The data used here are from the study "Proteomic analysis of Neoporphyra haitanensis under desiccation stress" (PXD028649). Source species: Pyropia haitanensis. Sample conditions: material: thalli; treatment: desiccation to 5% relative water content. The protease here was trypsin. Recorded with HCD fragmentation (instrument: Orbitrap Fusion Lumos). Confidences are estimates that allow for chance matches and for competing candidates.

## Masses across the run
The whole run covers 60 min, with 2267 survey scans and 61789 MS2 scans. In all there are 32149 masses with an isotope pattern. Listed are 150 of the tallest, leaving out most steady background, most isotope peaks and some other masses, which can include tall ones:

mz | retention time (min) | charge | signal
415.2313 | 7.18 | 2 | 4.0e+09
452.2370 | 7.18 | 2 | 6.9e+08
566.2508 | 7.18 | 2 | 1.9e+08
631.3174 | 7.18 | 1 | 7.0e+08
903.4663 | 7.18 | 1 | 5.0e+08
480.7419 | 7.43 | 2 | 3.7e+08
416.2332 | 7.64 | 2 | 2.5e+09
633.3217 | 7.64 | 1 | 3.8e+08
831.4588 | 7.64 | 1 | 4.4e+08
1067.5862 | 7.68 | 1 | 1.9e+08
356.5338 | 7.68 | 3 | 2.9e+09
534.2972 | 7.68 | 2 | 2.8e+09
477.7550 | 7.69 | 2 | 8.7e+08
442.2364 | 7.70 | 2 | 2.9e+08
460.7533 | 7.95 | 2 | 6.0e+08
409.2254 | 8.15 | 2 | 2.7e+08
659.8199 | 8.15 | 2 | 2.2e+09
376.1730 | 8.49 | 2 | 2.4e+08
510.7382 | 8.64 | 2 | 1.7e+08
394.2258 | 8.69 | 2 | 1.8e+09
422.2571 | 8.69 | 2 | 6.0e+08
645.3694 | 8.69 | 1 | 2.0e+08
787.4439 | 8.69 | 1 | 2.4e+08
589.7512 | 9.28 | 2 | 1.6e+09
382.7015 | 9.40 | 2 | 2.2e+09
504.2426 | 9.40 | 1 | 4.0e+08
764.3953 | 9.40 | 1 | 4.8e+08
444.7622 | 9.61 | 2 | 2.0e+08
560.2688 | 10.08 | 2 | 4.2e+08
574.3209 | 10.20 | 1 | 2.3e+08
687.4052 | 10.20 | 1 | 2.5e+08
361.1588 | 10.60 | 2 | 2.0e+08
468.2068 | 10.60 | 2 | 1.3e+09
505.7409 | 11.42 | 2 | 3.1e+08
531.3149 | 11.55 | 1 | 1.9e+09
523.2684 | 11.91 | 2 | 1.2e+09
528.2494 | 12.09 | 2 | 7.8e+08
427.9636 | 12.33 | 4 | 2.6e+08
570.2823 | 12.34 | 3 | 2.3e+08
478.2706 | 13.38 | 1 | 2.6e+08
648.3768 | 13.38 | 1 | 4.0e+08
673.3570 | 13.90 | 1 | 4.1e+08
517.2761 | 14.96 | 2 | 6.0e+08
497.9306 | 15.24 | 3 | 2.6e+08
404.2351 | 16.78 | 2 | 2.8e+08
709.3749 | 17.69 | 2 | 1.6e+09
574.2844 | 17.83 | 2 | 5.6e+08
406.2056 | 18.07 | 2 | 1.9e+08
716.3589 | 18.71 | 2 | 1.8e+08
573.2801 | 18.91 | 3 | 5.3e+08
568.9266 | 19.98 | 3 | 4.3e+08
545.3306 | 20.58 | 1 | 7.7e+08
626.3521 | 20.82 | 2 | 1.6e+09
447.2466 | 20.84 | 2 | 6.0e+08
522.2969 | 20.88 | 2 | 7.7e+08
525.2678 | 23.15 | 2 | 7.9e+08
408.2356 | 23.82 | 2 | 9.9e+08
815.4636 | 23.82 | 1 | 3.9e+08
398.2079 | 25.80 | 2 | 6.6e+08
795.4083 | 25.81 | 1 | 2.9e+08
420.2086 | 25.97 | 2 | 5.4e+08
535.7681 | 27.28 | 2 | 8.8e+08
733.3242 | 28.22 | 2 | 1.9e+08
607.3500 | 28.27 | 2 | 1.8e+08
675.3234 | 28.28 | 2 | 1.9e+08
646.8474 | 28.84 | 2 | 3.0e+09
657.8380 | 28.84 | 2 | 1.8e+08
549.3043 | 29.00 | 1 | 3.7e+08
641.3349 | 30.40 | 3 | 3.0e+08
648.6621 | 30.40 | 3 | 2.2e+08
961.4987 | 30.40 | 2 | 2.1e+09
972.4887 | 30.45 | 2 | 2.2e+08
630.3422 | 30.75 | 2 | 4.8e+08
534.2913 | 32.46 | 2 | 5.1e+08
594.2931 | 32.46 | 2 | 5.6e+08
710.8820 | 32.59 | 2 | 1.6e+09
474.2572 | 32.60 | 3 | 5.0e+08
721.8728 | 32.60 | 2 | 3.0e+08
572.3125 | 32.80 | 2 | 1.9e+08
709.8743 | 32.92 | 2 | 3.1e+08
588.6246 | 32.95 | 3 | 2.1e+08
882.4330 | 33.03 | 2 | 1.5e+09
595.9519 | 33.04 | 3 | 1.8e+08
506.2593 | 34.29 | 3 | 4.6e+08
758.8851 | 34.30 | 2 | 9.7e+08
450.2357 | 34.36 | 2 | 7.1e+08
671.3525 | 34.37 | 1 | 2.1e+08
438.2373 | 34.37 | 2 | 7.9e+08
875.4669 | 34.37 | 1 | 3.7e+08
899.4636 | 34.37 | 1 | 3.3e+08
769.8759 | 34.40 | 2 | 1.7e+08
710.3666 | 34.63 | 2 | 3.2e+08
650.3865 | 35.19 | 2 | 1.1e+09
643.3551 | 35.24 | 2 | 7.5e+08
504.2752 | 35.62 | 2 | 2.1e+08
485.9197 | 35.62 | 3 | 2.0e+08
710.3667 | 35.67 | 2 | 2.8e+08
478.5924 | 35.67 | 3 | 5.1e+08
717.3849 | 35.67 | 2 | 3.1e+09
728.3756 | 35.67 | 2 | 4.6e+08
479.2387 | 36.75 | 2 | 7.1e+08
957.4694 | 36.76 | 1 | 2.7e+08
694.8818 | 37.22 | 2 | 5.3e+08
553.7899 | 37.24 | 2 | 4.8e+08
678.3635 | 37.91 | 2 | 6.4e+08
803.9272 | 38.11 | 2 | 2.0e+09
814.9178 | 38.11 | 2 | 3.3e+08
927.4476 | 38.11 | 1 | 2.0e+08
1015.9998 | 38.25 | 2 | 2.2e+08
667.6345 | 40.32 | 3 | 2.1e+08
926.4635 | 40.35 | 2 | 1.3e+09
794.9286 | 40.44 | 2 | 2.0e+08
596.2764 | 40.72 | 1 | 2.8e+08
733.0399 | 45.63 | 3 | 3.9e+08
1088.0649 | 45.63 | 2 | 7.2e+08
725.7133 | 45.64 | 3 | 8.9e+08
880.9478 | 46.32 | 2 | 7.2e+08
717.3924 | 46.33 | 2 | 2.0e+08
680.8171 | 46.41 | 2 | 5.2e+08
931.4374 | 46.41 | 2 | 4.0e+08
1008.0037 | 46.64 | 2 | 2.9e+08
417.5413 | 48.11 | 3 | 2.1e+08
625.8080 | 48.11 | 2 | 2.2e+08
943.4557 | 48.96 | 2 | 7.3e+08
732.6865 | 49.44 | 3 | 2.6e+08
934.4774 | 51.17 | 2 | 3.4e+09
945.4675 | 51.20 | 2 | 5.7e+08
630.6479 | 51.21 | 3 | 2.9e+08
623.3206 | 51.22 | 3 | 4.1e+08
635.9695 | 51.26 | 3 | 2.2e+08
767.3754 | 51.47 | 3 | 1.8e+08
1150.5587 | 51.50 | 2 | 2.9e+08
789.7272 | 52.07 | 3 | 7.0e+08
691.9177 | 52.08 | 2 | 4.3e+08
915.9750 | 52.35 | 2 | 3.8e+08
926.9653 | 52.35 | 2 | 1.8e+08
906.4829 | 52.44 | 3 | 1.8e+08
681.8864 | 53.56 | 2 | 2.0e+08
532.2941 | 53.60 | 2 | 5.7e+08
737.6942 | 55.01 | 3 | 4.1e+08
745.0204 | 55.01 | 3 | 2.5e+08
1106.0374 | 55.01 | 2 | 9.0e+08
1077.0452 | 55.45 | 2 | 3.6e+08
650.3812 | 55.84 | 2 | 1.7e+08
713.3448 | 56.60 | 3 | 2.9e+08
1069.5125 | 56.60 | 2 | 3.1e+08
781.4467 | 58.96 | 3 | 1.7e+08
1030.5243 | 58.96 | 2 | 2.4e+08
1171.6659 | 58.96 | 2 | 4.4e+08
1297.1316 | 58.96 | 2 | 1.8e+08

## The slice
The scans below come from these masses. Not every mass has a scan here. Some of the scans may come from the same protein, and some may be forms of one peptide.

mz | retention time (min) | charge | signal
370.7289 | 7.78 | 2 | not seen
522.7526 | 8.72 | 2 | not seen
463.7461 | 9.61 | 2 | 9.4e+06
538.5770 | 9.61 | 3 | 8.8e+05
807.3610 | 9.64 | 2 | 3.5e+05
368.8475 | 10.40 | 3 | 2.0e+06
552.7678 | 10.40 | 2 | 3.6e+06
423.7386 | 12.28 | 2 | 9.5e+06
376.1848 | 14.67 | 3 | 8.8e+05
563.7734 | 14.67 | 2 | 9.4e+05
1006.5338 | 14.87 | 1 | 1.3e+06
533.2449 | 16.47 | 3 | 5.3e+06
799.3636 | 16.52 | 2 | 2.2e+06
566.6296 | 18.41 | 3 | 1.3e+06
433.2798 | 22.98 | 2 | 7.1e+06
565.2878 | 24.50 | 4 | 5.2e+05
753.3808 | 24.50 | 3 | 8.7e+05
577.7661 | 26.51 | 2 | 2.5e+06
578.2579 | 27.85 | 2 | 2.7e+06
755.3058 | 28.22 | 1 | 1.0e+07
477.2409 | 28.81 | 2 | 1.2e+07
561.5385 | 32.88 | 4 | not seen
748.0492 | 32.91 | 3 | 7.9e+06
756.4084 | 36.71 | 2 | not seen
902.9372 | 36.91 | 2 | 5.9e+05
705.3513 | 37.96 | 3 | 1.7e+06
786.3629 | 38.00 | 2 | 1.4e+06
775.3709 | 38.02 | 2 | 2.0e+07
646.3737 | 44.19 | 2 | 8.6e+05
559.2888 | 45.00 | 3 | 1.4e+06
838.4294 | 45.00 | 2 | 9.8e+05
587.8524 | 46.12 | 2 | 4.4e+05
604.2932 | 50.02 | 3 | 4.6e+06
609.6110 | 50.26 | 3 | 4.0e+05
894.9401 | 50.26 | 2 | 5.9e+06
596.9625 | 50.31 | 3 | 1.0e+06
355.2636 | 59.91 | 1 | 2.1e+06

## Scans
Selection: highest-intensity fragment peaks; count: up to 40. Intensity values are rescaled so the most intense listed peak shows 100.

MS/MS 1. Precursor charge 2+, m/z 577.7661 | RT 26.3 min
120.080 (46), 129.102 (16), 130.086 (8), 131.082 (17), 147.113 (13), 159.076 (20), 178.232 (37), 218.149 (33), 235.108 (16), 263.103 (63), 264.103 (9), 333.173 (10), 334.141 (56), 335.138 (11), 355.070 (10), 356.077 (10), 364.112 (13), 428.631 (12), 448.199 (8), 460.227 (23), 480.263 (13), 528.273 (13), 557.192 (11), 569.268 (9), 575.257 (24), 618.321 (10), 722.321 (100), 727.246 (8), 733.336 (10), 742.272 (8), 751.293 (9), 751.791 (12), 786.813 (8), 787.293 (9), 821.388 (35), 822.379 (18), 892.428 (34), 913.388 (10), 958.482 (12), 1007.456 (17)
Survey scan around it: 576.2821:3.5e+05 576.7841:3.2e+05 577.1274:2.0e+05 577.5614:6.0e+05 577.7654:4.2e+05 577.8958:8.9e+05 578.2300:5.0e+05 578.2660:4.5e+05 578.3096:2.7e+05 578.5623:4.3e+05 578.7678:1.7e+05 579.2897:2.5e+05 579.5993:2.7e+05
Fragment annotation: 120.080: imm F; 235.108: a2; 263.103: b2; 334.141: b3; 460.227: y4; 575.257: y5; 722.321: y6; 821.388: y7; 892.428: y8; 1007.456: y9
Potential peptides:
  FDAVFDNNGR [confident]
Protein: Uncharacterized protein (I4F81_000227, A0ACC3BI61, Pyropia yezoensis)

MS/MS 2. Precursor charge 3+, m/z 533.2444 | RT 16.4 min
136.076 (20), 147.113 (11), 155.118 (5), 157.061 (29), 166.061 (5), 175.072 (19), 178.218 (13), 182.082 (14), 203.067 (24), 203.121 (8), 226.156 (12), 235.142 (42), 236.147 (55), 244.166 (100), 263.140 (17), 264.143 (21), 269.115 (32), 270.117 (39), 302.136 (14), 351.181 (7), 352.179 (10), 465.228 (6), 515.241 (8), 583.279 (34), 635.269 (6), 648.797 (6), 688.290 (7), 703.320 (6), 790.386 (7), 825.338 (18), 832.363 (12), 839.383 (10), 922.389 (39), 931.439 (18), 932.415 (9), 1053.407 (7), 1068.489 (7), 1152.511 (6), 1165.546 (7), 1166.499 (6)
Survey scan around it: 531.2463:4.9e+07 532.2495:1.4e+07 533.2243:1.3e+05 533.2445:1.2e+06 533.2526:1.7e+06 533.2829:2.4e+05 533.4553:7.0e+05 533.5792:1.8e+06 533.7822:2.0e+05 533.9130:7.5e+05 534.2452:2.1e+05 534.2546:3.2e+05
Fragment annotation: 147.113: y1; 175.072: a2; 203.067: b2; 226.156: y2-H2O; 244.166: y2; 302.136: b3; 465.228: internal-VMPH; 583.279: y11^2; 648.797: y12^2; 703.320: y7; 832.363: y8; 931.439: y9; 1068.489: y10; 1165.546: y11
Potential peptides:
  SDVMPHVEGDATDPK [confident]
Protein: Uncharacterized protein (I4F81_000227, A0ACC3BI61, Pyropia yezoensis)

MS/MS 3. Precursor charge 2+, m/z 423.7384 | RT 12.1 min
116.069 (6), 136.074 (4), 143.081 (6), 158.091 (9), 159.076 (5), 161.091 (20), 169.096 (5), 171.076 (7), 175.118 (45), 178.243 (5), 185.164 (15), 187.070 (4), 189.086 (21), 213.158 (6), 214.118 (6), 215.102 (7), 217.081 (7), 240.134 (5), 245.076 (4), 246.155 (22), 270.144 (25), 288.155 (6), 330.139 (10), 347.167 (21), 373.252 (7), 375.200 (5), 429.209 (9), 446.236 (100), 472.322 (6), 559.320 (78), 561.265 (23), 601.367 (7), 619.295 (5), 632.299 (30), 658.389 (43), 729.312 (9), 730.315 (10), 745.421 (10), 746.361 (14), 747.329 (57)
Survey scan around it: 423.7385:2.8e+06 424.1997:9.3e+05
Fragment annotation: 158.091: y1-NH3; 161.091: a2; 171.076: b2-H2O; 175.118: y1; 185.164: internal-VI-CO; 189.086: b2; 213.158: internal-VI; 270.144: b3-H2O; 288.155: b3; 330.139: y3-NH3; 347.167: y3; 429.209: y4-NH3; 446.236: y4; 559.320: y5; 658.389: y6; 745.421: y7
Potential peptides:
  TSVIVGDR [confident]
Protein: Uncharacterized protein (I4F81_000227, A0ACC3BI61, Pyropia yezoensis)

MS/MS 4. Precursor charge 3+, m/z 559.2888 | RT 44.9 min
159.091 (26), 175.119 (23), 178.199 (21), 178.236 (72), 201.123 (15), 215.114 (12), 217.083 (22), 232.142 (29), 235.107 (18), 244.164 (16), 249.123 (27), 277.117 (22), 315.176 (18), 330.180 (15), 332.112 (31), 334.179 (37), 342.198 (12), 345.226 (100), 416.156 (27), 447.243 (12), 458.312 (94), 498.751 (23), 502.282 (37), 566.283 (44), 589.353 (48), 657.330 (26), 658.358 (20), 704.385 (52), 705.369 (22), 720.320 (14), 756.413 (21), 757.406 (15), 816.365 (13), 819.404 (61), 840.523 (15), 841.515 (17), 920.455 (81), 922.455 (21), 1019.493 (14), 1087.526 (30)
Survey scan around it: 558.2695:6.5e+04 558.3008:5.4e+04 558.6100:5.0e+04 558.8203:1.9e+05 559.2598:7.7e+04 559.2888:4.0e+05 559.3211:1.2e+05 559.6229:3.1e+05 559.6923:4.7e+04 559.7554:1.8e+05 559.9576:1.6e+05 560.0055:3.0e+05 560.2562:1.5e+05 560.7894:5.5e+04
Fragment annotation: 159.091: imm W; 175.119: y1; 201.123: internal-VT; 215.114: y2-NH3; 217.083: internal-TD; 232.142: y2; 332.112: internal-TDD; 345.226: y3; 416.156: internal-NDW; 458.312: y4; 589.353: y5; 657.330: b5; 704.385: y6; 756.413: b6; 819.404: y7; 920.455: y8; 1087.526: b9
Potential peptides:
  LKNDWVTDDMILGR [confident]
Protein: Uncharacterized protein (I4F81_000227, A0ACC3BI61, Pyropia yezoensis)

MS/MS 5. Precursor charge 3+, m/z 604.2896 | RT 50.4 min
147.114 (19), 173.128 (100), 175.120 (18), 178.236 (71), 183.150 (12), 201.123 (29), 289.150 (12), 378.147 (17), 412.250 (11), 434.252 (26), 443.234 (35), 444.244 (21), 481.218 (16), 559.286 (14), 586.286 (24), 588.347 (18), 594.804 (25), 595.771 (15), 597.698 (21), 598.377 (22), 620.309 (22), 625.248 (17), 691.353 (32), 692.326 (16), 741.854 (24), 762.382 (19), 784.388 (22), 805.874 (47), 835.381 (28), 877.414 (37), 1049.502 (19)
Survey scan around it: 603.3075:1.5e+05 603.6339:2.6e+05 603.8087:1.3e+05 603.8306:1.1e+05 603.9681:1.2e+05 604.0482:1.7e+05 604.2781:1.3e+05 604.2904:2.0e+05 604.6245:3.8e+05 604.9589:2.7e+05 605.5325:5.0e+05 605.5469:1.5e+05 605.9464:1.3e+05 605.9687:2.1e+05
Fragment annotation: 147.114: y1; 173.128: a2; 201.123: b2; 434.252: y4; 620.309: y6; 625.248: b6; 691.353: y7; 762.382: y8; 805.874: y16^2; 835.381: b8; 877.414: y9; 1049.502: b10
Potential peptides:
  SLEDSAPLVDAAADMGVK plus a sodium ion in place of a proton (+21.982 Da), site not determined [probable]
Protein: Uncharacterized protein (I4F81_000227, A0ACC3BI61, Pyropia yezoensis)

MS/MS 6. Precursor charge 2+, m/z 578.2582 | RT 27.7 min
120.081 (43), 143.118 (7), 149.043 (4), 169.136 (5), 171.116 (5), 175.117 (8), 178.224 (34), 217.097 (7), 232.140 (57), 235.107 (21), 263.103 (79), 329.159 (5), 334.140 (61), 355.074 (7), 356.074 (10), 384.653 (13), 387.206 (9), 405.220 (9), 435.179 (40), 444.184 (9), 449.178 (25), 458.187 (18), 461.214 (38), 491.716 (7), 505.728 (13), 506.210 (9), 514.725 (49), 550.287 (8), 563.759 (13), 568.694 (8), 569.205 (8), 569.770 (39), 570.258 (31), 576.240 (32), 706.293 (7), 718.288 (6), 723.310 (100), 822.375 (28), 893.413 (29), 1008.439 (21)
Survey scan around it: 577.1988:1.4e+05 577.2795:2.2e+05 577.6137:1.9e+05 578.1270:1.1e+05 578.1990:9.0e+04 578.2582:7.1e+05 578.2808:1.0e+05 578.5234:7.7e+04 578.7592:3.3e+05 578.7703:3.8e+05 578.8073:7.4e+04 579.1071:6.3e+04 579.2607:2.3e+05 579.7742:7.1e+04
Compared with scan 1, this peptide measures about 0.98 Da heavier. Shared peaks include that scan's b2 and b3. Shifted by that mass: scan 1's y4 to 461.214, y5 to 576.240, y6 to 723.310, y7 to 822.375, y8 to 893.413.
Fragment annotation: 120.081: imm F; 175.117: y1; 232.140: y2; 235.107: a2; 263.103: b2; 329.159: y3-H2O; 334.140: b3; 444.184: y4-NH3; 461.214: y4; 576.240: y5; 723.310: y6; 822.375: y7; 893.413: y8; 1008.439: y9
Potential peptides:
  FDAVFDNN[Deamidated]GR [probable]
Protein: Uncharacterized protein (I4F81_000227, A0ACC3BI61, Pyropia yezoensis)

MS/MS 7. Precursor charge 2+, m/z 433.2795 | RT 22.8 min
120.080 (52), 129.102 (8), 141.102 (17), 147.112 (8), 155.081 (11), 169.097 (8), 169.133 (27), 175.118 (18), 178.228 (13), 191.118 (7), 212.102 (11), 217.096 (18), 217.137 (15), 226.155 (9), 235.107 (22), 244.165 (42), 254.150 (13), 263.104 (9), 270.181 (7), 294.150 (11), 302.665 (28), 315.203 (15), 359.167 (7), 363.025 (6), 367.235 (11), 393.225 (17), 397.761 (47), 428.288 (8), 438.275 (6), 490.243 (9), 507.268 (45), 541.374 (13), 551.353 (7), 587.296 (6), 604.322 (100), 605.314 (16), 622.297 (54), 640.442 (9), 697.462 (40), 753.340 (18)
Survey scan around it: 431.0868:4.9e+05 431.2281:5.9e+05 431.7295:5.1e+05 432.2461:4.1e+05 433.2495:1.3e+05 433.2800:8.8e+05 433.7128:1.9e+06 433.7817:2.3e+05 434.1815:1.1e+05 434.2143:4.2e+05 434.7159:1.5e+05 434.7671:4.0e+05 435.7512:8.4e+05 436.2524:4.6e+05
Fragment annotation: 129.102: y1-H2O; 141.102: a2; 147.112: y1; 169.097: b2; 226.155: y2-H2O; 244.165: y2; 254.150: internal-PGV; 270.181: internal-GVL; 315.203: y3; 367.235: internal-PGVL; 397.761: y8^2; 428.288: y4; 438.275: b5; 541.374: y5; 551.353: b6; 640.442: y6; 697.462: y7
Potential peptides:
  APGVLIAPK [confident]
Protein: Uncharacterized protein (I4F81_002335, A0ACC3BP38, Pyropia yezoensis)

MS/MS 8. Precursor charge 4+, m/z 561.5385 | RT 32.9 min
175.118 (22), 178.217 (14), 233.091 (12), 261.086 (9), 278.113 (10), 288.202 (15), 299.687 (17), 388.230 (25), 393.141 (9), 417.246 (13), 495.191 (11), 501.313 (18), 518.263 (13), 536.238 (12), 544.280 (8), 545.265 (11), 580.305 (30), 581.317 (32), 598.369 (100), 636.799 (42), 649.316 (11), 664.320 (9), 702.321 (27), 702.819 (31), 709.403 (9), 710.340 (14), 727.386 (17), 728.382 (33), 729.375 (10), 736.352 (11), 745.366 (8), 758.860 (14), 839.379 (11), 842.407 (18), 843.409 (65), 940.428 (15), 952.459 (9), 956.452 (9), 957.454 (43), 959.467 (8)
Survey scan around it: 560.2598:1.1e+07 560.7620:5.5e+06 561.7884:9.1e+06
Fragment annotation: 175.118: y1; 299.687: y5^2; 388.230: y3; 501.313: y4; 536.238: b4; 598.369: y5; 636.799: b11^2; 649.316: b5; 702.321: b12^2; 702.819: b12^2+i; 709.403: y6-NH3; 736.352: b6; 758.860: b13^2
Potential peptides:
  KYEDISPTSHNMLQPLVNR at M+1 [confident]
Protein: Uncharacterized protein (I4F81_004902, A0ACC3BWU7, Pyropia yezoensis)

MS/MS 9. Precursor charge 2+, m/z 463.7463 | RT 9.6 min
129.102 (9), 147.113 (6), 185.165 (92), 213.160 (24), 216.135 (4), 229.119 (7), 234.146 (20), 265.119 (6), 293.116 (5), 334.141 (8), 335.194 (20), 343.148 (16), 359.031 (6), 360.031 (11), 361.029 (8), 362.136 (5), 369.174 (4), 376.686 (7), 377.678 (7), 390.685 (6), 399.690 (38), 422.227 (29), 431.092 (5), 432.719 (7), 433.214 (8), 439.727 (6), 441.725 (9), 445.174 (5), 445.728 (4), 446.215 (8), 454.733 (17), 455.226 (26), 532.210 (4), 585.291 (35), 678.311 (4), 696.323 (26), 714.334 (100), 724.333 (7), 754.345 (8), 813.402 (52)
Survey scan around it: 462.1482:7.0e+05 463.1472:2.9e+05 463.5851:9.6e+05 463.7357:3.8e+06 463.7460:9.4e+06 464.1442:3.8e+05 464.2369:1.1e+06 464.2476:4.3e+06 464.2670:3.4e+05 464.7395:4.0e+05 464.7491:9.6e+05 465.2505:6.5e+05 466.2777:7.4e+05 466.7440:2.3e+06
Fragment annotation: none made
Potential peptides: unknown

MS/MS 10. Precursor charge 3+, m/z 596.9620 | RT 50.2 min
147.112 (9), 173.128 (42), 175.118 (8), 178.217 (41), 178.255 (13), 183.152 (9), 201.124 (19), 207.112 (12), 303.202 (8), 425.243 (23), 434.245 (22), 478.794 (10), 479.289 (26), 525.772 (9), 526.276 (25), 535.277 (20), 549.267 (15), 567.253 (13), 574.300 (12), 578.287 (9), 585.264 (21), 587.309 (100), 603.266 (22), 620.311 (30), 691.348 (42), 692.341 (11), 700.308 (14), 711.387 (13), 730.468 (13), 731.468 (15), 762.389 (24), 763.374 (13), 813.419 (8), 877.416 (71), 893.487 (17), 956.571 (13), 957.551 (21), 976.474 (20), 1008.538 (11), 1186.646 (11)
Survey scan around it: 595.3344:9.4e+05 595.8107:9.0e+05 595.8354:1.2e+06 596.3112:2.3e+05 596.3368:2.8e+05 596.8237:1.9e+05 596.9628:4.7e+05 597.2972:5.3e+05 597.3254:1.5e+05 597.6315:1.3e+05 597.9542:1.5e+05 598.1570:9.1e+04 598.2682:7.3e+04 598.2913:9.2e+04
Relative to scan 5, this peptide measures about 21.98 Da lighter. Shared peaks include that scan's b2, y1, y4, y6, y7, y8 and y9. Moved by the same mass: that scan's b6 to 603.266.
Fragment annotation: 147.112: y1; 173.128: a2; 201.124: b2; 303.202: y3; 425.243: internal-PLVD; 434.245: y4; 549.267: y5; 603.266: b6; 620.311: y6; 691.348: y7; 700.308: b7; 762.389: y8; 877.416: y9; 976.474: y10
Potential peptides:
  SLEDSAPLVDAAADMGVK [confident]
Protein: Uncharacterized protein (I4F81_000227, A0ACC3BI61, Pyropia yezoensis)

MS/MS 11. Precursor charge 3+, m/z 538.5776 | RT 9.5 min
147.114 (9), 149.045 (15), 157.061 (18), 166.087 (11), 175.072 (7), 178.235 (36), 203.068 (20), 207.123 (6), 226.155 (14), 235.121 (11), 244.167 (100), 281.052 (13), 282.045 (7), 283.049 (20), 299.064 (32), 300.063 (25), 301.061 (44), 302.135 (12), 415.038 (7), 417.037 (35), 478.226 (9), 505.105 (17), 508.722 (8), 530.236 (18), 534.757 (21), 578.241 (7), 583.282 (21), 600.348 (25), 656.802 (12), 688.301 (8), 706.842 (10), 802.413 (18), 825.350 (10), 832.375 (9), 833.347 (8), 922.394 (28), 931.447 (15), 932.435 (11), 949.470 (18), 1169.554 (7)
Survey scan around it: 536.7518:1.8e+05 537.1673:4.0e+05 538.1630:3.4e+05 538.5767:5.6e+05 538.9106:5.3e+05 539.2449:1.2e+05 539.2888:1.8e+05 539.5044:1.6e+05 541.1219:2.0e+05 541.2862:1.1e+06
Compared with scan 2, the neutral mass is about 16.00 Da heavier. Shared peaks include scan 2's b2, b3, y1, y2, y8, y9 and y11^2. Moved by the same mass, divided by the ion's charge: that scan's y12^2 to 656.802.
Fragment annotation: 147.114: y1; 175.072: a2; 203.068: b2; 226.155: y2-H2O; 244.167: y2; 302.135: b3; 534.757: y10^2; 583.282: y11^2; 656.802: y12^2; 832.375: y8; 931.447: y9
Potential peptides:
  SDVM[Oxidation]PHVEGDATDPK [confident]
Protein: Uncharacterized protein (I4F81_000227, A0ACC3BI61, Pyropia yezoensis)

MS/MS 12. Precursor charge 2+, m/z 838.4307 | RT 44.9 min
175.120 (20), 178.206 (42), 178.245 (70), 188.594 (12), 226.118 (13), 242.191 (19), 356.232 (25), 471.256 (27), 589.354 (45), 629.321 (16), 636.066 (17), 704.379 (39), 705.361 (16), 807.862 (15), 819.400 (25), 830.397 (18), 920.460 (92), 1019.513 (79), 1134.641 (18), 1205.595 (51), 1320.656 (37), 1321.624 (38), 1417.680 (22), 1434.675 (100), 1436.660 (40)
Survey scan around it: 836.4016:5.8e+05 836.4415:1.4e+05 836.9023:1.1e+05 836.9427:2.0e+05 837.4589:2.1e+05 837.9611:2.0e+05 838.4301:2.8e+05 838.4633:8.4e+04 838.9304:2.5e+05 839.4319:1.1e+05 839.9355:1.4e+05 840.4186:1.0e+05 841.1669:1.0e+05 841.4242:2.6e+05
The same neutral mass as scan 4, at another charge and at about the same time. The peaks in common include that scan's y1, y5, y6, y7 and y8.
Fragment annotation: 175.120: y1; 242.191: b2; 356.232: b3; 471.256: b4; 589.354: y5; 704.379: y6; 819.400: y7; 920.460: y8; 1019.513: y9; 1205.595: y10; 1434.675: y12
Potential peptides:
  LKNDWVTDDMILGR [confident]
Protein: Uncharacterized protein (I4F81_000227, A0ACC3BI61, Pyropia yezoensis)

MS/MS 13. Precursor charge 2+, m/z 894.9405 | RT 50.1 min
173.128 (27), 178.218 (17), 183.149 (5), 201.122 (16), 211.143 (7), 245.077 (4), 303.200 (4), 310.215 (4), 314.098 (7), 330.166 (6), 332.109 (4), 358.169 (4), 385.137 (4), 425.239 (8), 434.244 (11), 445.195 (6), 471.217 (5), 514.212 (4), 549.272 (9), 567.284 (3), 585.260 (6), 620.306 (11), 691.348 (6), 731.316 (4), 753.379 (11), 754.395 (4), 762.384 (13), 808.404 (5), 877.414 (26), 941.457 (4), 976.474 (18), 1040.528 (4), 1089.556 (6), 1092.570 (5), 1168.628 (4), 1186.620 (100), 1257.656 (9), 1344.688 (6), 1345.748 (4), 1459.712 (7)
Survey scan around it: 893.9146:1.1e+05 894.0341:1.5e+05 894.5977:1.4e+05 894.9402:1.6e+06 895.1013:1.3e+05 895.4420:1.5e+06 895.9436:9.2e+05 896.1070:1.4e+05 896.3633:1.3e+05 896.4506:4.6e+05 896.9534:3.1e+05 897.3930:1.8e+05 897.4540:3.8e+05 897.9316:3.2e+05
Same neutral mass as scan 10, at another charge and at about the same time. The peaks in common include that scan's y3, y4, y5, y6, y7, y8, y9 and y10.
Fragment annotation: 173.128: a2; 183.149: internal-PL-CO; 201.122: b2; 211.143: internal-PL; 245.077: internal-ED; 303.200: y3; 310.215: internal-PLV; 314.098: internal-EDS-H2O; 330.166: b3; 332.109: internal-EDS; 425.239: internal-PLVD; 434.244: y4; 445.195: b4; 514.212: b5-H2O; 549.272: y5; 585.260: b6-H2O; 620.306: y6; 691.348: y7; 762.384: y8; 877.414: y9; 976.474: y10; 1089.556: y11; 1186.620: y12; 1257.656: y13; 1344.688: y14; 1459.712: y15
Potential peptides:
  SLEDSAPLVDAAADMGVK [confident]
Protein: Uncharacterized protein (I4F81_000227, A0ACC3BI61, Pyropia yezoensis)

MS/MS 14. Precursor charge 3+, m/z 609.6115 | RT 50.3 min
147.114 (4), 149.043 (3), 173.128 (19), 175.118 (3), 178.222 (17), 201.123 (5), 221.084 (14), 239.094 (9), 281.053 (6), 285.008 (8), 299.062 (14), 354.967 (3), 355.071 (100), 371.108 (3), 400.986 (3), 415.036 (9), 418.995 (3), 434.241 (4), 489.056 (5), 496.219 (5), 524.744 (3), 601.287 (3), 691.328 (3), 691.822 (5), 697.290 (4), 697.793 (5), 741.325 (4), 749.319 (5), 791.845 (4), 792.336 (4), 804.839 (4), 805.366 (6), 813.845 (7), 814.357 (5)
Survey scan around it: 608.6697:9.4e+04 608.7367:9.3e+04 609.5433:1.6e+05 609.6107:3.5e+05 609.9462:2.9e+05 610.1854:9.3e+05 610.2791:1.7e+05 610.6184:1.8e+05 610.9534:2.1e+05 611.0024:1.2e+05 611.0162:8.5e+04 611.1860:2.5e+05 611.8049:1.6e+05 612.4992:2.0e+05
Fragment annotation: 147.114: y1; 173.128: a2; 201.123: b2; 434.241: y4; 691.822: y14^2; 749.319: y15^2; 804.839: y16-H2O^2; 813.845: y16^2
Potential peptides:
  SLEDSAPLVDAAADMGVK with a calcium ion in place of two protons (+37.947 Da) (unlocalised) [possible]
Protein: Uncharacterized protein (I4F81_000227, A0ACC3BI61, Pyropia yezoensis), if the peptide is right

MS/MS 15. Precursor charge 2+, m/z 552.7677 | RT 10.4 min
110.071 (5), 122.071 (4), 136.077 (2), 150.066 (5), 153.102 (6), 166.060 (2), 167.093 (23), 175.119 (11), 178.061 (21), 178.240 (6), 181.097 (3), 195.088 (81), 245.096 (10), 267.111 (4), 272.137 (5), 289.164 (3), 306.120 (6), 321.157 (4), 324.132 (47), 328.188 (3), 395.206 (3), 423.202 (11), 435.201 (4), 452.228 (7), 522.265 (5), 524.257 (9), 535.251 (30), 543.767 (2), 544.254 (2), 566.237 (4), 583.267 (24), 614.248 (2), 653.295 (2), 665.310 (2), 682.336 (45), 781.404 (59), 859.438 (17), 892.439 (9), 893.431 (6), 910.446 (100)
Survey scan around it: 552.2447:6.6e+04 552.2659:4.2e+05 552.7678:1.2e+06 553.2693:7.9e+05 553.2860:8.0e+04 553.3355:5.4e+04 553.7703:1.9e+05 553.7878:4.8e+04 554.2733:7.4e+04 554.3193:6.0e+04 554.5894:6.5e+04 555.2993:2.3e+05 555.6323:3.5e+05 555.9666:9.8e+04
Fragment annotation: 110.071: imm H; 136.077: imm Y; 167.093: a2; 175.119: y1; 195.088: b2; 267.111: internal-HE; 272.137: y2-NH3; 289.164: y2; 306.120: b3-H2O; 324.132: b3; 328.188: internal-EVV; 395.206: a4; 423.202: b4; 435.201: y3-NH3; 452.228: y3; 522.265: b5; 524.257: y8^2; 543.767: p-H2O^2; 544.254: p-NH3^2; 566.237: y4-NH3; 583.267: y4; 665.310: y5-NH3; 682.336: y5; 781.404: y6; 892.439: y7-H2O; 910.446: y7
Potential peptides:
  GHEVVMYNR [confident]
Protein: Uncharacterized protein (I4F81_000227, A0ACC3BI61, Pyropia yezoensis)

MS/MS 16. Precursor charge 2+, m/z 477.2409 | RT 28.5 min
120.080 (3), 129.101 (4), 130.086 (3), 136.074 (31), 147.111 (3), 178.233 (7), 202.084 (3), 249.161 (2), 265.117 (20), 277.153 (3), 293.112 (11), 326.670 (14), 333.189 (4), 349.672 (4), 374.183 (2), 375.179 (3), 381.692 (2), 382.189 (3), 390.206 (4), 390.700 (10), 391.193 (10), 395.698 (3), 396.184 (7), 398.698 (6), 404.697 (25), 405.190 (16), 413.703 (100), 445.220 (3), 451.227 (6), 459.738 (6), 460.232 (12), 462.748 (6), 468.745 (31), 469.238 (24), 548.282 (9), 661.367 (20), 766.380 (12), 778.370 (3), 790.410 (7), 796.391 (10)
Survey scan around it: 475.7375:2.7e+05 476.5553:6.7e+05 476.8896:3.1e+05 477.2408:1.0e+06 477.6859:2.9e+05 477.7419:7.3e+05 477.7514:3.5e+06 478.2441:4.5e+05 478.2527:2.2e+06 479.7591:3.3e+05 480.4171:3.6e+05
Fragment annotation: 129.101: y1-H2O; 130.086: y1-NH3; 136.074: imm Y; 147.111: y1; 265.117: a2; 293.112: b2; 333.189: y2; 390.206: y3; 548.282: y5; 661.367: y6; 790.410: y7
Potential peptides:
  YELASGWK [confident]
Protein: Uncharacterized protein (I4F81_000227, A0ACC3BI61, Pyropia yezoensis)

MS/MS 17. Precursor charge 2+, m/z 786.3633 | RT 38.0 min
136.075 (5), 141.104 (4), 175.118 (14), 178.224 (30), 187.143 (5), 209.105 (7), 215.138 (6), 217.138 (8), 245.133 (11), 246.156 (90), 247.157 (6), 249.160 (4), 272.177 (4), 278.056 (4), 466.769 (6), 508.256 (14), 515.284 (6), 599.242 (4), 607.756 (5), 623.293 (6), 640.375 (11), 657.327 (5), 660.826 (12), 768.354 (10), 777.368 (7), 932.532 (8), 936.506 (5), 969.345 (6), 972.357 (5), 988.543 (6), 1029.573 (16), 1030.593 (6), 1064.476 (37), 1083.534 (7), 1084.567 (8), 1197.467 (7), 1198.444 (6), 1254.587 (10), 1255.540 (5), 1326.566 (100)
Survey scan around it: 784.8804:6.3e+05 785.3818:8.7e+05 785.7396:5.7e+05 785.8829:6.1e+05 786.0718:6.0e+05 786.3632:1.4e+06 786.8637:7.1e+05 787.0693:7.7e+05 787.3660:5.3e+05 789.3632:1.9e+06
Fragment annotation: 175.118: y1; 217.138: a2; 245.133: b2; 246.156: y2; 508.256: y4; 599.242: y11-NH3^2; 607.756: y11^2; 777.368: p-H2O^2; 1064.476: b10; 1197.467: y11-NH3; 1326.566: b12
Potential peptides:
  LMIPGESQADFDAR and a sodium ion in place of a proton (+21.982 Da), position not fixed by the fragments [unlikely]
Protein: Uncharacterized protein (I4F81_000227, A0ACC3BI61, Pyropia yezoensis), if the peptide is right

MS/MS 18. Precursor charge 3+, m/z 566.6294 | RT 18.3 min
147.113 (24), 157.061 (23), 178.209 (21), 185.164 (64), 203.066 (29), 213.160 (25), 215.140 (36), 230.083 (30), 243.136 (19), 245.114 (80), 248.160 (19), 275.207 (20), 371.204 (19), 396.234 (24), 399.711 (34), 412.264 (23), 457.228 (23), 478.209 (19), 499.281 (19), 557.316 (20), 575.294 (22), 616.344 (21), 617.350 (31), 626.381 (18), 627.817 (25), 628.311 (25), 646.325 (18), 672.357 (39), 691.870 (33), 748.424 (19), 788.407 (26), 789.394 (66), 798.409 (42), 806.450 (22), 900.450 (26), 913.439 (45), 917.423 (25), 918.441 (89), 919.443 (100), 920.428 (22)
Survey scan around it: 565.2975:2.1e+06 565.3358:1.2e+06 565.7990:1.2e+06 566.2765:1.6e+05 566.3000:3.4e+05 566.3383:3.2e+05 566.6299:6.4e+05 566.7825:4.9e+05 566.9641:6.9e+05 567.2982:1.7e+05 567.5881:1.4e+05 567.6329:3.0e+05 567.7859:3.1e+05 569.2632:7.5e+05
Fragment annotation: 147.113: y1; 203.066: b2; 275.207: y2; 371.204: y6^2; 399.711: y7^2; 412.264: y3; 457.228: y8^2; 627.817: y11^2; 672.357: b6; 691.870: y12^2; 748.424: y13^2; 798.409: y7; 900.450: b8; 913.439: y8
Potential peptides:
  SDLKLDLDGDDVHKK [confident]
Protein: Uncharacterized protein (I4F81_004902, A0ACC3BWU7, Pyropia yezoensis)

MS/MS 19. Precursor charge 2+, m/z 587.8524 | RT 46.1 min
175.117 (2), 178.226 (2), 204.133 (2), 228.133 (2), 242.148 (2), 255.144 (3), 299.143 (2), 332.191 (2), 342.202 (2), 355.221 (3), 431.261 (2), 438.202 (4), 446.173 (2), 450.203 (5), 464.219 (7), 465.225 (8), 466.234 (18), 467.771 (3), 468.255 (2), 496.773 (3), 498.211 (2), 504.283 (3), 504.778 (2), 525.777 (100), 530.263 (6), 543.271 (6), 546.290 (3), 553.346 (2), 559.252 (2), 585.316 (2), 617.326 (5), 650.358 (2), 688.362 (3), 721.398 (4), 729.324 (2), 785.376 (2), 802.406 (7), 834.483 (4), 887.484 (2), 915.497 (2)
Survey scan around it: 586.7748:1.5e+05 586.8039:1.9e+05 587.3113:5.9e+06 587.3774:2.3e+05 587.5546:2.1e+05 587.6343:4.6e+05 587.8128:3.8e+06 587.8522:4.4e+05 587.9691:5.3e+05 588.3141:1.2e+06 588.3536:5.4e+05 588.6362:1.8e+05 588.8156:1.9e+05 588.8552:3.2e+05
Fragment annotation: 175.117: y1; 242.148: b3; 650.358: y6; 721.398: y7; 834.483: y8
Potential peptides:
  LGAVLAAVAAYR [likely]
Protein: Uncharacterized protein (I4F81_009352, A0ACC3CA44, Pyropia yezoensis), if the peptide is right
Likely co-fragmented peptide: MQDAITSVINAADVQGK, 3+, precursor 587.63. Ions: 204.133: y2; 332.191: y3; 431.261: y4; 559.252: b5; 617.326: y6; 688.362: y7

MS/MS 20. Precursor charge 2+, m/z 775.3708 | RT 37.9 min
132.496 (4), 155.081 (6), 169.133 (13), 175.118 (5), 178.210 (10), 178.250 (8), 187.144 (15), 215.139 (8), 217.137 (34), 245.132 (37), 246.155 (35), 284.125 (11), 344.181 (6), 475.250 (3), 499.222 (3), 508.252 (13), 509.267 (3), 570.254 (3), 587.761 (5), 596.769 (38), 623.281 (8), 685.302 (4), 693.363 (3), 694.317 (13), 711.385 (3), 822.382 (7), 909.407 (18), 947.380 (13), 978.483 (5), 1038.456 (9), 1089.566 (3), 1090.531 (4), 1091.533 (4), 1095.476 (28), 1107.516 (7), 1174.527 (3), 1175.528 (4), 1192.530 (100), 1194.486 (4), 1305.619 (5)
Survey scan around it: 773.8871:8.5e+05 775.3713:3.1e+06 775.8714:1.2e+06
Fragment annotation: 155.081: internal-PG; 175.118: y1; 217.137: a2; 245.132: b2; 246.155: y2; 284.125: internal-PGE; 508.252: y4; 570.254: internal-PGESQA; 587.761: y11-H2O^2; 596.769: y11^2; 623.281: y5; 694.317: y6; 822.382: y7; 909.407: y8; 1038.456: y9; 1095.476: y10; 1174.527: y11-H2O; 1175.528: y11-H2O+i; 1192.530: y11; 1305.619: y12
Potential peptides:
  LMIPGESQADFDAR [confident]
Protein: Uncharacterized protein (I4F81_000227, A0ACC3BI61, Pyropia yezoensis)

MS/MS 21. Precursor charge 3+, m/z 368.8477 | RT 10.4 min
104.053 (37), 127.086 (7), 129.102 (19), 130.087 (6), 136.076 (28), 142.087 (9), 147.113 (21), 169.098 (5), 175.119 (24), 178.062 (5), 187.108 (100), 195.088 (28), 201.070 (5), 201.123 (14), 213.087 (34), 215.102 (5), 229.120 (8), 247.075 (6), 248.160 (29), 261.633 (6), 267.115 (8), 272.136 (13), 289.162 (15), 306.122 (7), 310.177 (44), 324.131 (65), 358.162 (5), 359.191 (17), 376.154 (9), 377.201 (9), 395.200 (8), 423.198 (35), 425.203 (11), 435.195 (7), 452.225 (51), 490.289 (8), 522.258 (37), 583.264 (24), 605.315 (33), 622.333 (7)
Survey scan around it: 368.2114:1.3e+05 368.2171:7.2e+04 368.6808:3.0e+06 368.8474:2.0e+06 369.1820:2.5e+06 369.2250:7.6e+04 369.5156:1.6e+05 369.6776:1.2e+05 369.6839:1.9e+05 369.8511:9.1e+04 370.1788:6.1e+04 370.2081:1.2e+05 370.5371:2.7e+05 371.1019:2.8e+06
Same neutral mass as scan 15, in a different charge state and at about the same time. Shared peaks include scan 15's b2, b3, b4, y1, y2, y3 and y4.
Fragment annotation: 104.053: imm M; 136.076: imm Y; 175.119: y1; 195.088: b2; 201.123: internal-EV-CO; 229.120: internal-EV; 272.136: y2-NH3; 289.162: y2; 306.122: b3-H2O; 324.131: b3; 423.198: b4; 435.195: y3-NH3; 452.225: y3; 583.264: y4
Potential peptides:
  GHEVVMYNR [confident]
Protein: Uncharacterized protein (I4F81_000227, A0ACC3BI61, Pyropia yezoensis)

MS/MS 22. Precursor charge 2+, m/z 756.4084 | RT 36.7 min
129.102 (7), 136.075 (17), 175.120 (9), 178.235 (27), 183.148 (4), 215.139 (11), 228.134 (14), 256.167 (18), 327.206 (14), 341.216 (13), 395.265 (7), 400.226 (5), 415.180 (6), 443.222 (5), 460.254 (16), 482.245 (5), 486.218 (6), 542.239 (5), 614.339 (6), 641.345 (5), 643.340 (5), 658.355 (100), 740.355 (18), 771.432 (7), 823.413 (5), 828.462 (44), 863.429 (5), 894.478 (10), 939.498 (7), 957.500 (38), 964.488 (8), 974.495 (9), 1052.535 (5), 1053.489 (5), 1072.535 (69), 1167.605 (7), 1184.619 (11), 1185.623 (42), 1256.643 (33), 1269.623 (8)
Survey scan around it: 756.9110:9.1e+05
Fragment annotation: 129.102: a2; 175.120: y1; 228.134: internal-GVA; 256.167: b3; 327.206: b4; 443.222: y4-NH3; 460.254: y4; 658.355: y6; 771.432: y7; 828.462: y8; 939.498: y9-H2O; 957.500: y9; 1072.535: y10; 1167.605: y11-H2O; 1185.623: y11; 1256.643: y12
Potential peptides:
  VGVALDEGLPTPTSR [confident]
Protein: Uncharacterized protein (I4F81_009352, A0ACC3CA44, Pyropia yezoensis)

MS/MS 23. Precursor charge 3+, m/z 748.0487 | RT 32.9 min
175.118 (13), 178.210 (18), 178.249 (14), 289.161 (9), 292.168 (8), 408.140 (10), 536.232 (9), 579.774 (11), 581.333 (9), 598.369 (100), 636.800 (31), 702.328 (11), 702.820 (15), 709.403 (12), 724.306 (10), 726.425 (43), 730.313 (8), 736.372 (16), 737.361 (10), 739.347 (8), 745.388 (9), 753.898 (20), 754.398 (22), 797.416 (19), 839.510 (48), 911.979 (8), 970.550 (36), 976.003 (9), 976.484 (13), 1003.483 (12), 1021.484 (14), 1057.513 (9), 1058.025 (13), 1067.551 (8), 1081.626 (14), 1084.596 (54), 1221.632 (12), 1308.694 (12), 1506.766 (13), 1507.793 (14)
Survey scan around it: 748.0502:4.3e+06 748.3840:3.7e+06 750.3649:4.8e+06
Fragment annotation: 175.118: y1; 289.161: y2; 292.168: b2; 408.140: internal-YED; 536.232: b4; 579.774: b10^2; 581.333: y5-NH3; 598.369: y5; 636.800: b11^2; 702.328: b12^2; 709.403: y6-NH3; 726.425: y6; 745.388: y13-NH3^2; 753.898: y13^2; 754.398: y13^2+i; 797.416: y14^2; 839.510: y7; 970.550: y8; 976.003: y17^2; 1003.483: b9-H2O; 1021.484: b9; 1057.513: y18^2; 1067.551: y9-NH3; 1084.596: y9; 1221.632: y10; 1308.694: y11; 1506.766: y13
Potential peptides:
  KYEDISPTSHNMLQPLVNR [confident]
Protein: Uncharacterized protein (I4F81_004902, A0ACC3BWU7, Pyropia yezoensis)

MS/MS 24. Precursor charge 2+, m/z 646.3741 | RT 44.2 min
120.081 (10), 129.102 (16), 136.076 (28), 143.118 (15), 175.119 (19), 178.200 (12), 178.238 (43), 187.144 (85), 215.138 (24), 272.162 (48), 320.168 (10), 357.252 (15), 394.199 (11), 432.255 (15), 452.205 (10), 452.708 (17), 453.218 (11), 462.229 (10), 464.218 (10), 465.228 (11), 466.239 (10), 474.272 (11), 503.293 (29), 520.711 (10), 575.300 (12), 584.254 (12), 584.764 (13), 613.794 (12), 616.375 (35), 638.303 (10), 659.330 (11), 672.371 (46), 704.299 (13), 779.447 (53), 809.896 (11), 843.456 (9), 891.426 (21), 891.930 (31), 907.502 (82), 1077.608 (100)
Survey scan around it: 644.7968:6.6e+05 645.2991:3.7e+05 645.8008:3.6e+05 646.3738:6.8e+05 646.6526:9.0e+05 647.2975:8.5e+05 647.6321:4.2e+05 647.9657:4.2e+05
Fragment annotation: 136.076: imm Y; 175.119: y1; 187.144: a2; 215.138: b2; 272.162: b3; 432.255: y4; 503.293: y5; 616.375: y6; 659.330: b6-NH3; 779.447: y7; 843.456: b8-NH3; 907.502: y8; 1077.608: y10
Potential peptides:
  TIGIQYIAAVSR [confident]
Protein: Uncharacterized protein (I4F81_009352, A0ACC3CA44, Pyropia yezoensis)

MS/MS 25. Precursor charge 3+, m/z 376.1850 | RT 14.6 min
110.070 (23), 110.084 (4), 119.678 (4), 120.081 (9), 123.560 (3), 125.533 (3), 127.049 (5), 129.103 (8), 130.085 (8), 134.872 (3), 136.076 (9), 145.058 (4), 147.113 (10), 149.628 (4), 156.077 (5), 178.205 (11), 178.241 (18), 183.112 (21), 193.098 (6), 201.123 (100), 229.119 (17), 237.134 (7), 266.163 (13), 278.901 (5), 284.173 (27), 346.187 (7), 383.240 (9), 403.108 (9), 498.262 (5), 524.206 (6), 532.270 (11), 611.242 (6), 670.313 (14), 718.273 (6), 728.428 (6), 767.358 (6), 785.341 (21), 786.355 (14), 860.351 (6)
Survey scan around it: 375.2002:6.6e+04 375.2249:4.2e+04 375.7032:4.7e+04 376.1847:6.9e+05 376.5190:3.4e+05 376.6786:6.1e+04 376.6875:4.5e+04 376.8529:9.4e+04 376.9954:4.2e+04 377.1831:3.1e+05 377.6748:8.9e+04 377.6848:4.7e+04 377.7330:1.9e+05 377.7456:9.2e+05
Fragment annotation: 110.070: imm H; 129.103: y1-H2O; 130.085: y1-NH3; 147.113: y1; 201.123: a2; 229.119: b2; 237.134: internal-VH; 266.163: y2-H2O; 284.173: y2; 383.240: y3; 403.108: internal-DGDD; 498.262: y4; 670.313: y6; 785.341: y7
Potential peptides:
  LDLDGDDVHK [confident]
Protein: Uncharacterized protein (I4F81_004902, A0ACC3BWU7, Pyropia yezoensis)

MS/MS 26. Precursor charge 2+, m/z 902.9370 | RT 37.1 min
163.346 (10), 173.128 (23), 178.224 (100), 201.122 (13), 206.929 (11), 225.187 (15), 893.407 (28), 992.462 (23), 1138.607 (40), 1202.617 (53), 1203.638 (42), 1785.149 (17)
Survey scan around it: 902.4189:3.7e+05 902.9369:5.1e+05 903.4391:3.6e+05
Against scan 13, this peptide measures about 15.99 Da heavier. Recurring here: scan 13's b2. Moved by the same mass: scan 13's y9 to 893.407, y10 to 992.462, y12 to 1202.617.
Fragment annotation: 173.128: a2; 201.122: b2; 893.407: y9; 992.462: y10; 1138.607: y12-CH4SO; 1202.617: y12
Potential peptides:
  SLEDSAPLVDAAADM[Oxidation]GVK [possible]
Protein: Uncharacterized protein (I4F81_000227, A0ACC3BI61, Pyropia yezoensis), if the peptide is right

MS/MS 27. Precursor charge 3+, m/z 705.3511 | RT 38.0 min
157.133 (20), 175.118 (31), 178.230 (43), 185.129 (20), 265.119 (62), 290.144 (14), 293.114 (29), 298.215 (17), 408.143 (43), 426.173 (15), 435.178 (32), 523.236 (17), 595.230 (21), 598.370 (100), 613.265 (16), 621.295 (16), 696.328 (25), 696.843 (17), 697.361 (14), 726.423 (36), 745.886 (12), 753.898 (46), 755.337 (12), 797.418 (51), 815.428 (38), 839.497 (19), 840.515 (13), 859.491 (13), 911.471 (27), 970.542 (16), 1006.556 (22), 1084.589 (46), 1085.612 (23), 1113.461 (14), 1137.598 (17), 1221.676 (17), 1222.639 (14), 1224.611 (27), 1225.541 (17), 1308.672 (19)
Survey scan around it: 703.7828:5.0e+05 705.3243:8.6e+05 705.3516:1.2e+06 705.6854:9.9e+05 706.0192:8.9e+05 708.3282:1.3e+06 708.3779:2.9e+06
Compared with scan 23, this peptide measures about 128.09 Da lighter. Recurring here: that scan's y5, y6, y7, y8, y9, y11, y13^2 and y14^2. Moved by the same mass: that scan's b4 to 408.143 (b3 here).
Fragment annotation: 175.118: y1; 265.119: a2; 293.114: b2; 408.143: b3; 598.370: y5; 696.843: y12-NH3^2; 726.423: y6; 753.898: y13^2; 797.418: y14^2; 839.497: y7; 911.471: y16^2; 970.542: y8; 1084.589: y9; 1221.676: y10; 1308.672: y11
Potential peptides:
  YEDISPTSHNMLQPLVNR [confident]
Protein: Uncharacterized protein (I4F81_004902, A0ACC3BWU7, Pyropia yezoensis)

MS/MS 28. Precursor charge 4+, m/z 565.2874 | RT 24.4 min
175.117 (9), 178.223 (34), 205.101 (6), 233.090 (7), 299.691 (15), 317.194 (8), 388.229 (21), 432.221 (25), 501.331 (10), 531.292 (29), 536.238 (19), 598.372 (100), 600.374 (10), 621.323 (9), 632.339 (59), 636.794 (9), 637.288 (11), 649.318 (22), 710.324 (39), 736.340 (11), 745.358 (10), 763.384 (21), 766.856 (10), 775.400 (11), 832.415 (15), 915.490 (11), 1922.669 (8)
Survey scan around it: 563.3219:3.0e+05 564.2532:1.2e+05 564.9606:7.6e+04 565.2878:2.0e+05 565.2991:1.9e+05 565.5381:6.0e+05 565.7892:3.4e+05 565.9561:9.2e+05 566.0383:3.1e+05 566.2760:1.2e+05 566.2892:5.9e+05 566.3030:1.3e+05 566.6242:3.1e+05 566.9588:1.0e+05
Compared with scan 23, this peptide measures about 16.00 Da heavier. Shared peaks include scan 23's b4, b11^2, y1 and y5. Shifted by that mass, divided by the ion's charge: that scan's b12^2 to 710.324.
Fragment annotation: 175.117: y1; 299.691: y5^2; 388.229: y3; 536.238: b4; 598.372: y5; 621.323: a5; 636.794: b11^2; 649.318: b5; 710.324: b12^2; 736.340: b6; 766.856: b13^2
Potential peptides:
  KYEDISPTSHNM[Oxidation]LQPLVNR [confident]
Protein: Uncharacterized protein (I4F81_004902, A0ACC3BWU7, Pyropia yezoensis)

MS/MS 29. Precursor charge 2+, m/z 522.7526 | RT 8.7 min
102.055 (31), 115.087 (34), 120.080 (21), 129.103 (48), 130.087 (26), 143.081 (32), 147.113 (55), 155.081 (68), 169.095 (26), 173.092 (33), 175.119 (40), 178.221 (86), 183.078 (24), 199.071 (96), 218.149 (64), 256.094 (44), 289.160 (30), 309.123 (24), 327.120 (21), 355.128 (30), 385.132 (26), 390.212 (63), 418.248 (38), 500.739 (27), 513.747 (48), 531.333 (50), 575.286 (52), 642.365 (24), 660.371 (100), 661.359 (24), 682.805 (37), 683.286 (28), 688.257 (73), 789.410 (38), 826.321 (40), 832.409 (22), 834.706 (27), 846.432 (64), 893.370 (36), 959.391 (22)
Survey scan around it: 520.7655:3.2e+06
Fragment annotation: 102.055: imm E; 129.103: y1-H2O; 130.087: y1-NH3; 147.113: y1; 199.071: b2; 256.094: b3; 385.132: b4; 418.248: y3; 513.747: p-H2O^2; 531.333: y4; 642.365: y5-H2O; 660.371: y5; 789.410: y6; 846.432: y7
Potential peptides:
  TD[Dehydrated]GEELRDK [possible]
  T[Dehydrated]DGEELRDK [unlikely]
Protein: Uncharacterized protein (I4F81_000227, A0ACC3BI61, Pyropia yezoensis)

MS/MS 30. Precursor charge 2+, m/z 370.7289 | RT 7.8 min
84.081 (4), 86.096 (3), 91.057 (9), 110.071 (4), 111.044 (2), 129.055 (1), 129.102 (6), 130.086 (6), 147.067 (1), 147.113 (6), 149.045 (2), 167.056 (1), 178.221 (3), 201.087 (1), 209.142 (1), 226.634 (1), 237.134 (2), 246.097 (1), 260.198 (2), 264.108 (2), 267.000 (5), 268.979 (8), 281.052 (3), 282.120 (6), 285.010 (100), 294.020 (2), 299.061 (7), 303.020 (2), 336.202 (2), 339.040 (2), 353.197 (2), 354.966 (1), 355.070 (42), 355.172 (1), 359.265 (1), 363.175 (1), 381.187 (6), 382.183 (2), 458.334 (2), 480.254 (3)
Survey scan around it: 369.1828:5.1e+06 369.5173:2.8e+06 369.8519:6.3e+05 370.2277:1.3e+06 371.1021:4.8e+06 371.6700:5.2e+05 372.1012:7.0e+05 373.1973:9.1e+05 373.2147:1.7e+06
Fragment annotation: 84.081: imm K-NH3; 86.096: imm L/I; 110.071: imm H; 129.102: y1-H2O; 130.086: y1-NH3; 147.113: y1; 260.198: y2; 264.108: b3-H2O; 282.120: b3; 359.265: y3; 363.175: b4-H2O; 381.187: b4; 458.334: y4; 480.254: b5
Potential peptides:
  GSHVVLK at M+1 [probable]
Protein: Uncharacterized protein (I4F81_004902, A0ACC3BWU7, Pyropia yezoensis)

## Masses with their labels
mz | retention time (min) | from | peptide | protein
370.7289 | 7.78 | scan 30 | GSHVVLK at M+1 | Uncharacterized protein (A0ACC3BWU7)
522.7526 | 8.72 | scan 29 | TD[Dehydrated]GEELRDK (site uncertain) | Uncharacterized protein (A0ACC3BI61)
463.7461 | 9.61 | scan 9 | unknown | -
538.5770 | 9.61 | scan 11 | SDVM[Oxidation]PHVEGDATDPK | Uncharacterized protein (A0ACC3BI61)
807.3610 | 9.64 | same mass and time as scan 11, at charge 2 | SDVM[Oxidation]PHVEGDATDPK | Uncharacterized protein (A0ACC3BI61)
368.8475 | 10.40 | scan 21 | GHEVVMYNR | Uncharacterized protein (A0ACC3BI61)
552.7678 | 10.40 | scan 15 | GHEVVMYNR | Uncharacterized protein (A0ACC3BI61)
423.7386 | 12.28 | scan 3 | TSVIVGDR | Uncharacterized protein (A0ACC3BI61)
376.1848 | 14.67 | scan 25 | LDLDGDDVHK | Uncharacterized protein (A0ACC3BWU7)
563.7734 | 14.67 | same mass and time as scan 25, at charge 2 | LDLDGDDVHK | Uncharacterized protein (A0ACC3BWU7)
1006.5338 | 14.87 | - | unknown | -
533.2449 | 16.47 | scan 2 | SDVMPHVEGDATDPK | Uncharacterized protein (A0ACC3BI61)
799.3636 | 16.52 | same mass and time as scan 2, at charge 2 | SDVMPHVEGDATDPK | Uncharacterized protein (A0ACC3BI61)
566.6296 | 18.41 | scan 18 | SDLKLDLDGDDVHKK | Uncharacterized protein (A0ACC3BWU7)
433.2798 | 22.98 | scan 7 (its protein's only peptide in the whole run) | APGVLIAPK | Uncharacterized protein (A0ACC3BP38) (rests on one peptide)
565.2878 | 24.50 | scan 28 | KYEDISPTSHNM[Oxidation]LQPLVNR | Uncharacterized protein (A0ACC3BWU7)
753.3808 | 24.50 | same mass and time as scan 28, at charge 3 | KYEDISPTSHNM[Oxidation]LQPLVNR | Uncharacterized protein (A0ACC3BWU7)
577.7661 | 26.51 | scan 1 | FDAVFDNNGR | Uncharacterized protein (A0ACC3BI61)
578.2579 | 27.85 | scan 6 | FDAVFDNN[Deamidated]GR | Uncharacterized protein (A0ACC3BI61)
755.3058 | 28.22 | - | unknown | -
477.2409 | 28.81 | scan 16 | YELASGWK | Uncharacterized protein (A0ACC3BI61)
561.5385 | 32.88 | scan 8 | KYEDISPTSHNMLQPLVNR at M+1 | Uncharacterized protein (A0ACC3BWU7)
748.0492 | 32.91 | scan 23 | KYEDISPTSHNMLQPLVNR | Uncharacterized protein (A0ACC3BWU7)
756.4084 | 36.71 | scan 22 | VGVALDEGLPTPTSR | Uncharacterized protein (A0ACC3CA44)
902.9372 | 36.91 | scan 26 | SLEDSAPLVDAAADM[Oxidation]GVK (uncertain) | Uncharacterized protein (A0ACC3BI61), if the peptide is right
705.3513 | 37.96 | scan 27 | YEDISPTSHNMLQPLVNR | Uncharacterized protein (A0ACC3BWU7)
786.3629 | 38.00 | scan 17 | LMIPGESQADFDAR plus a sodium ion in place of a proton (+21.982 Da), site not determined (only a guess) | Uncharacterized protein (A0ACC3BI61), if the peptide is right
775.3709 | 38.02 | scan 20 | LMIPGESQADFDAR | Uncharacterized protein (A0ACC3BI61)
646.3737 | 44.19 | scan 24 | TIGIQYIAAVSR | Uncharacterized protein (A0ACC3CA44)
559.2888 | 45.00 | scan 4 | LKNDWVTDDMILGR | Uncharacterized protein (A0ACC3BI61)
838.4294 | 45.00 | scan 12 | LKNDWVTDDMILGR | Uncharacterized protein (A0ACC3BI61)
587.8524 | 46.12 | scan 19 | LGAVLAAVAAYR (uncertain) | Uncharacterized protein (A0ACC3CA44), if the peptide is right
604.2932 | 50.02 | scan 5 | SLEDSAPLVDAAADMGVK, carrying a sodium ion in place of a proton (+21.982 Da) at an undetermined site | Uncharacterized protein (A0ACC3BI61)
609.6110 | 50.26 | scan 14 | SLEDSAPLVDAAADMGVK with a calcium ion in place of two protons (+37.947 Da); the site is not settled (only a guess) | Uncharacterized protein (A0ACC3BI61), if the peptide is right
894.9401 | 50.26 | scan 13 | SLEDSAPLVDAAADMGVK | Uncharacterized protein (A0ACC3BI61)
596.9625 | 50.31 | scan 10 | SLEDSAPLVDAAADMGVK | Uncharacterized protein (A0ACC3BI61)
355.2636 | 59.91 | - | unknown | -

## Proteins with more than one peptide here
- Scans 1, 2, 3, 4, 5, 6, 10, 11, 12, 13, 15, 16, 20, 21 and 29: 9 peptides of Uncharacterized protein (I4F81_000227, A0ACC3BI61, Pyropia yezoensis). These scans cover residues 370-378, 388-401, 405-421, 427-454, 468-482, 639-646 and 662-675 of its 675 residues. Scans 14, 17 and 26 may belong here too.
- Scans 8, 18, 23, 25, 27, 28 and 30: 5 peptides of Uncharacterized protein (I4F81_004902, A0ACC3BWU7, Pyropia yezoensis). These scans cover residues 24-30, 64-82 and 107-121 of its 152 residues.
- Scans 22 and 24: 2 peptides of Uncharacterized protein (I4F81_009352, A0ACC3CA44, Pyropia yezoensis). These scans cover residues 152-163 and 201-215 of its 485 residues. Scan 19 may belong here too.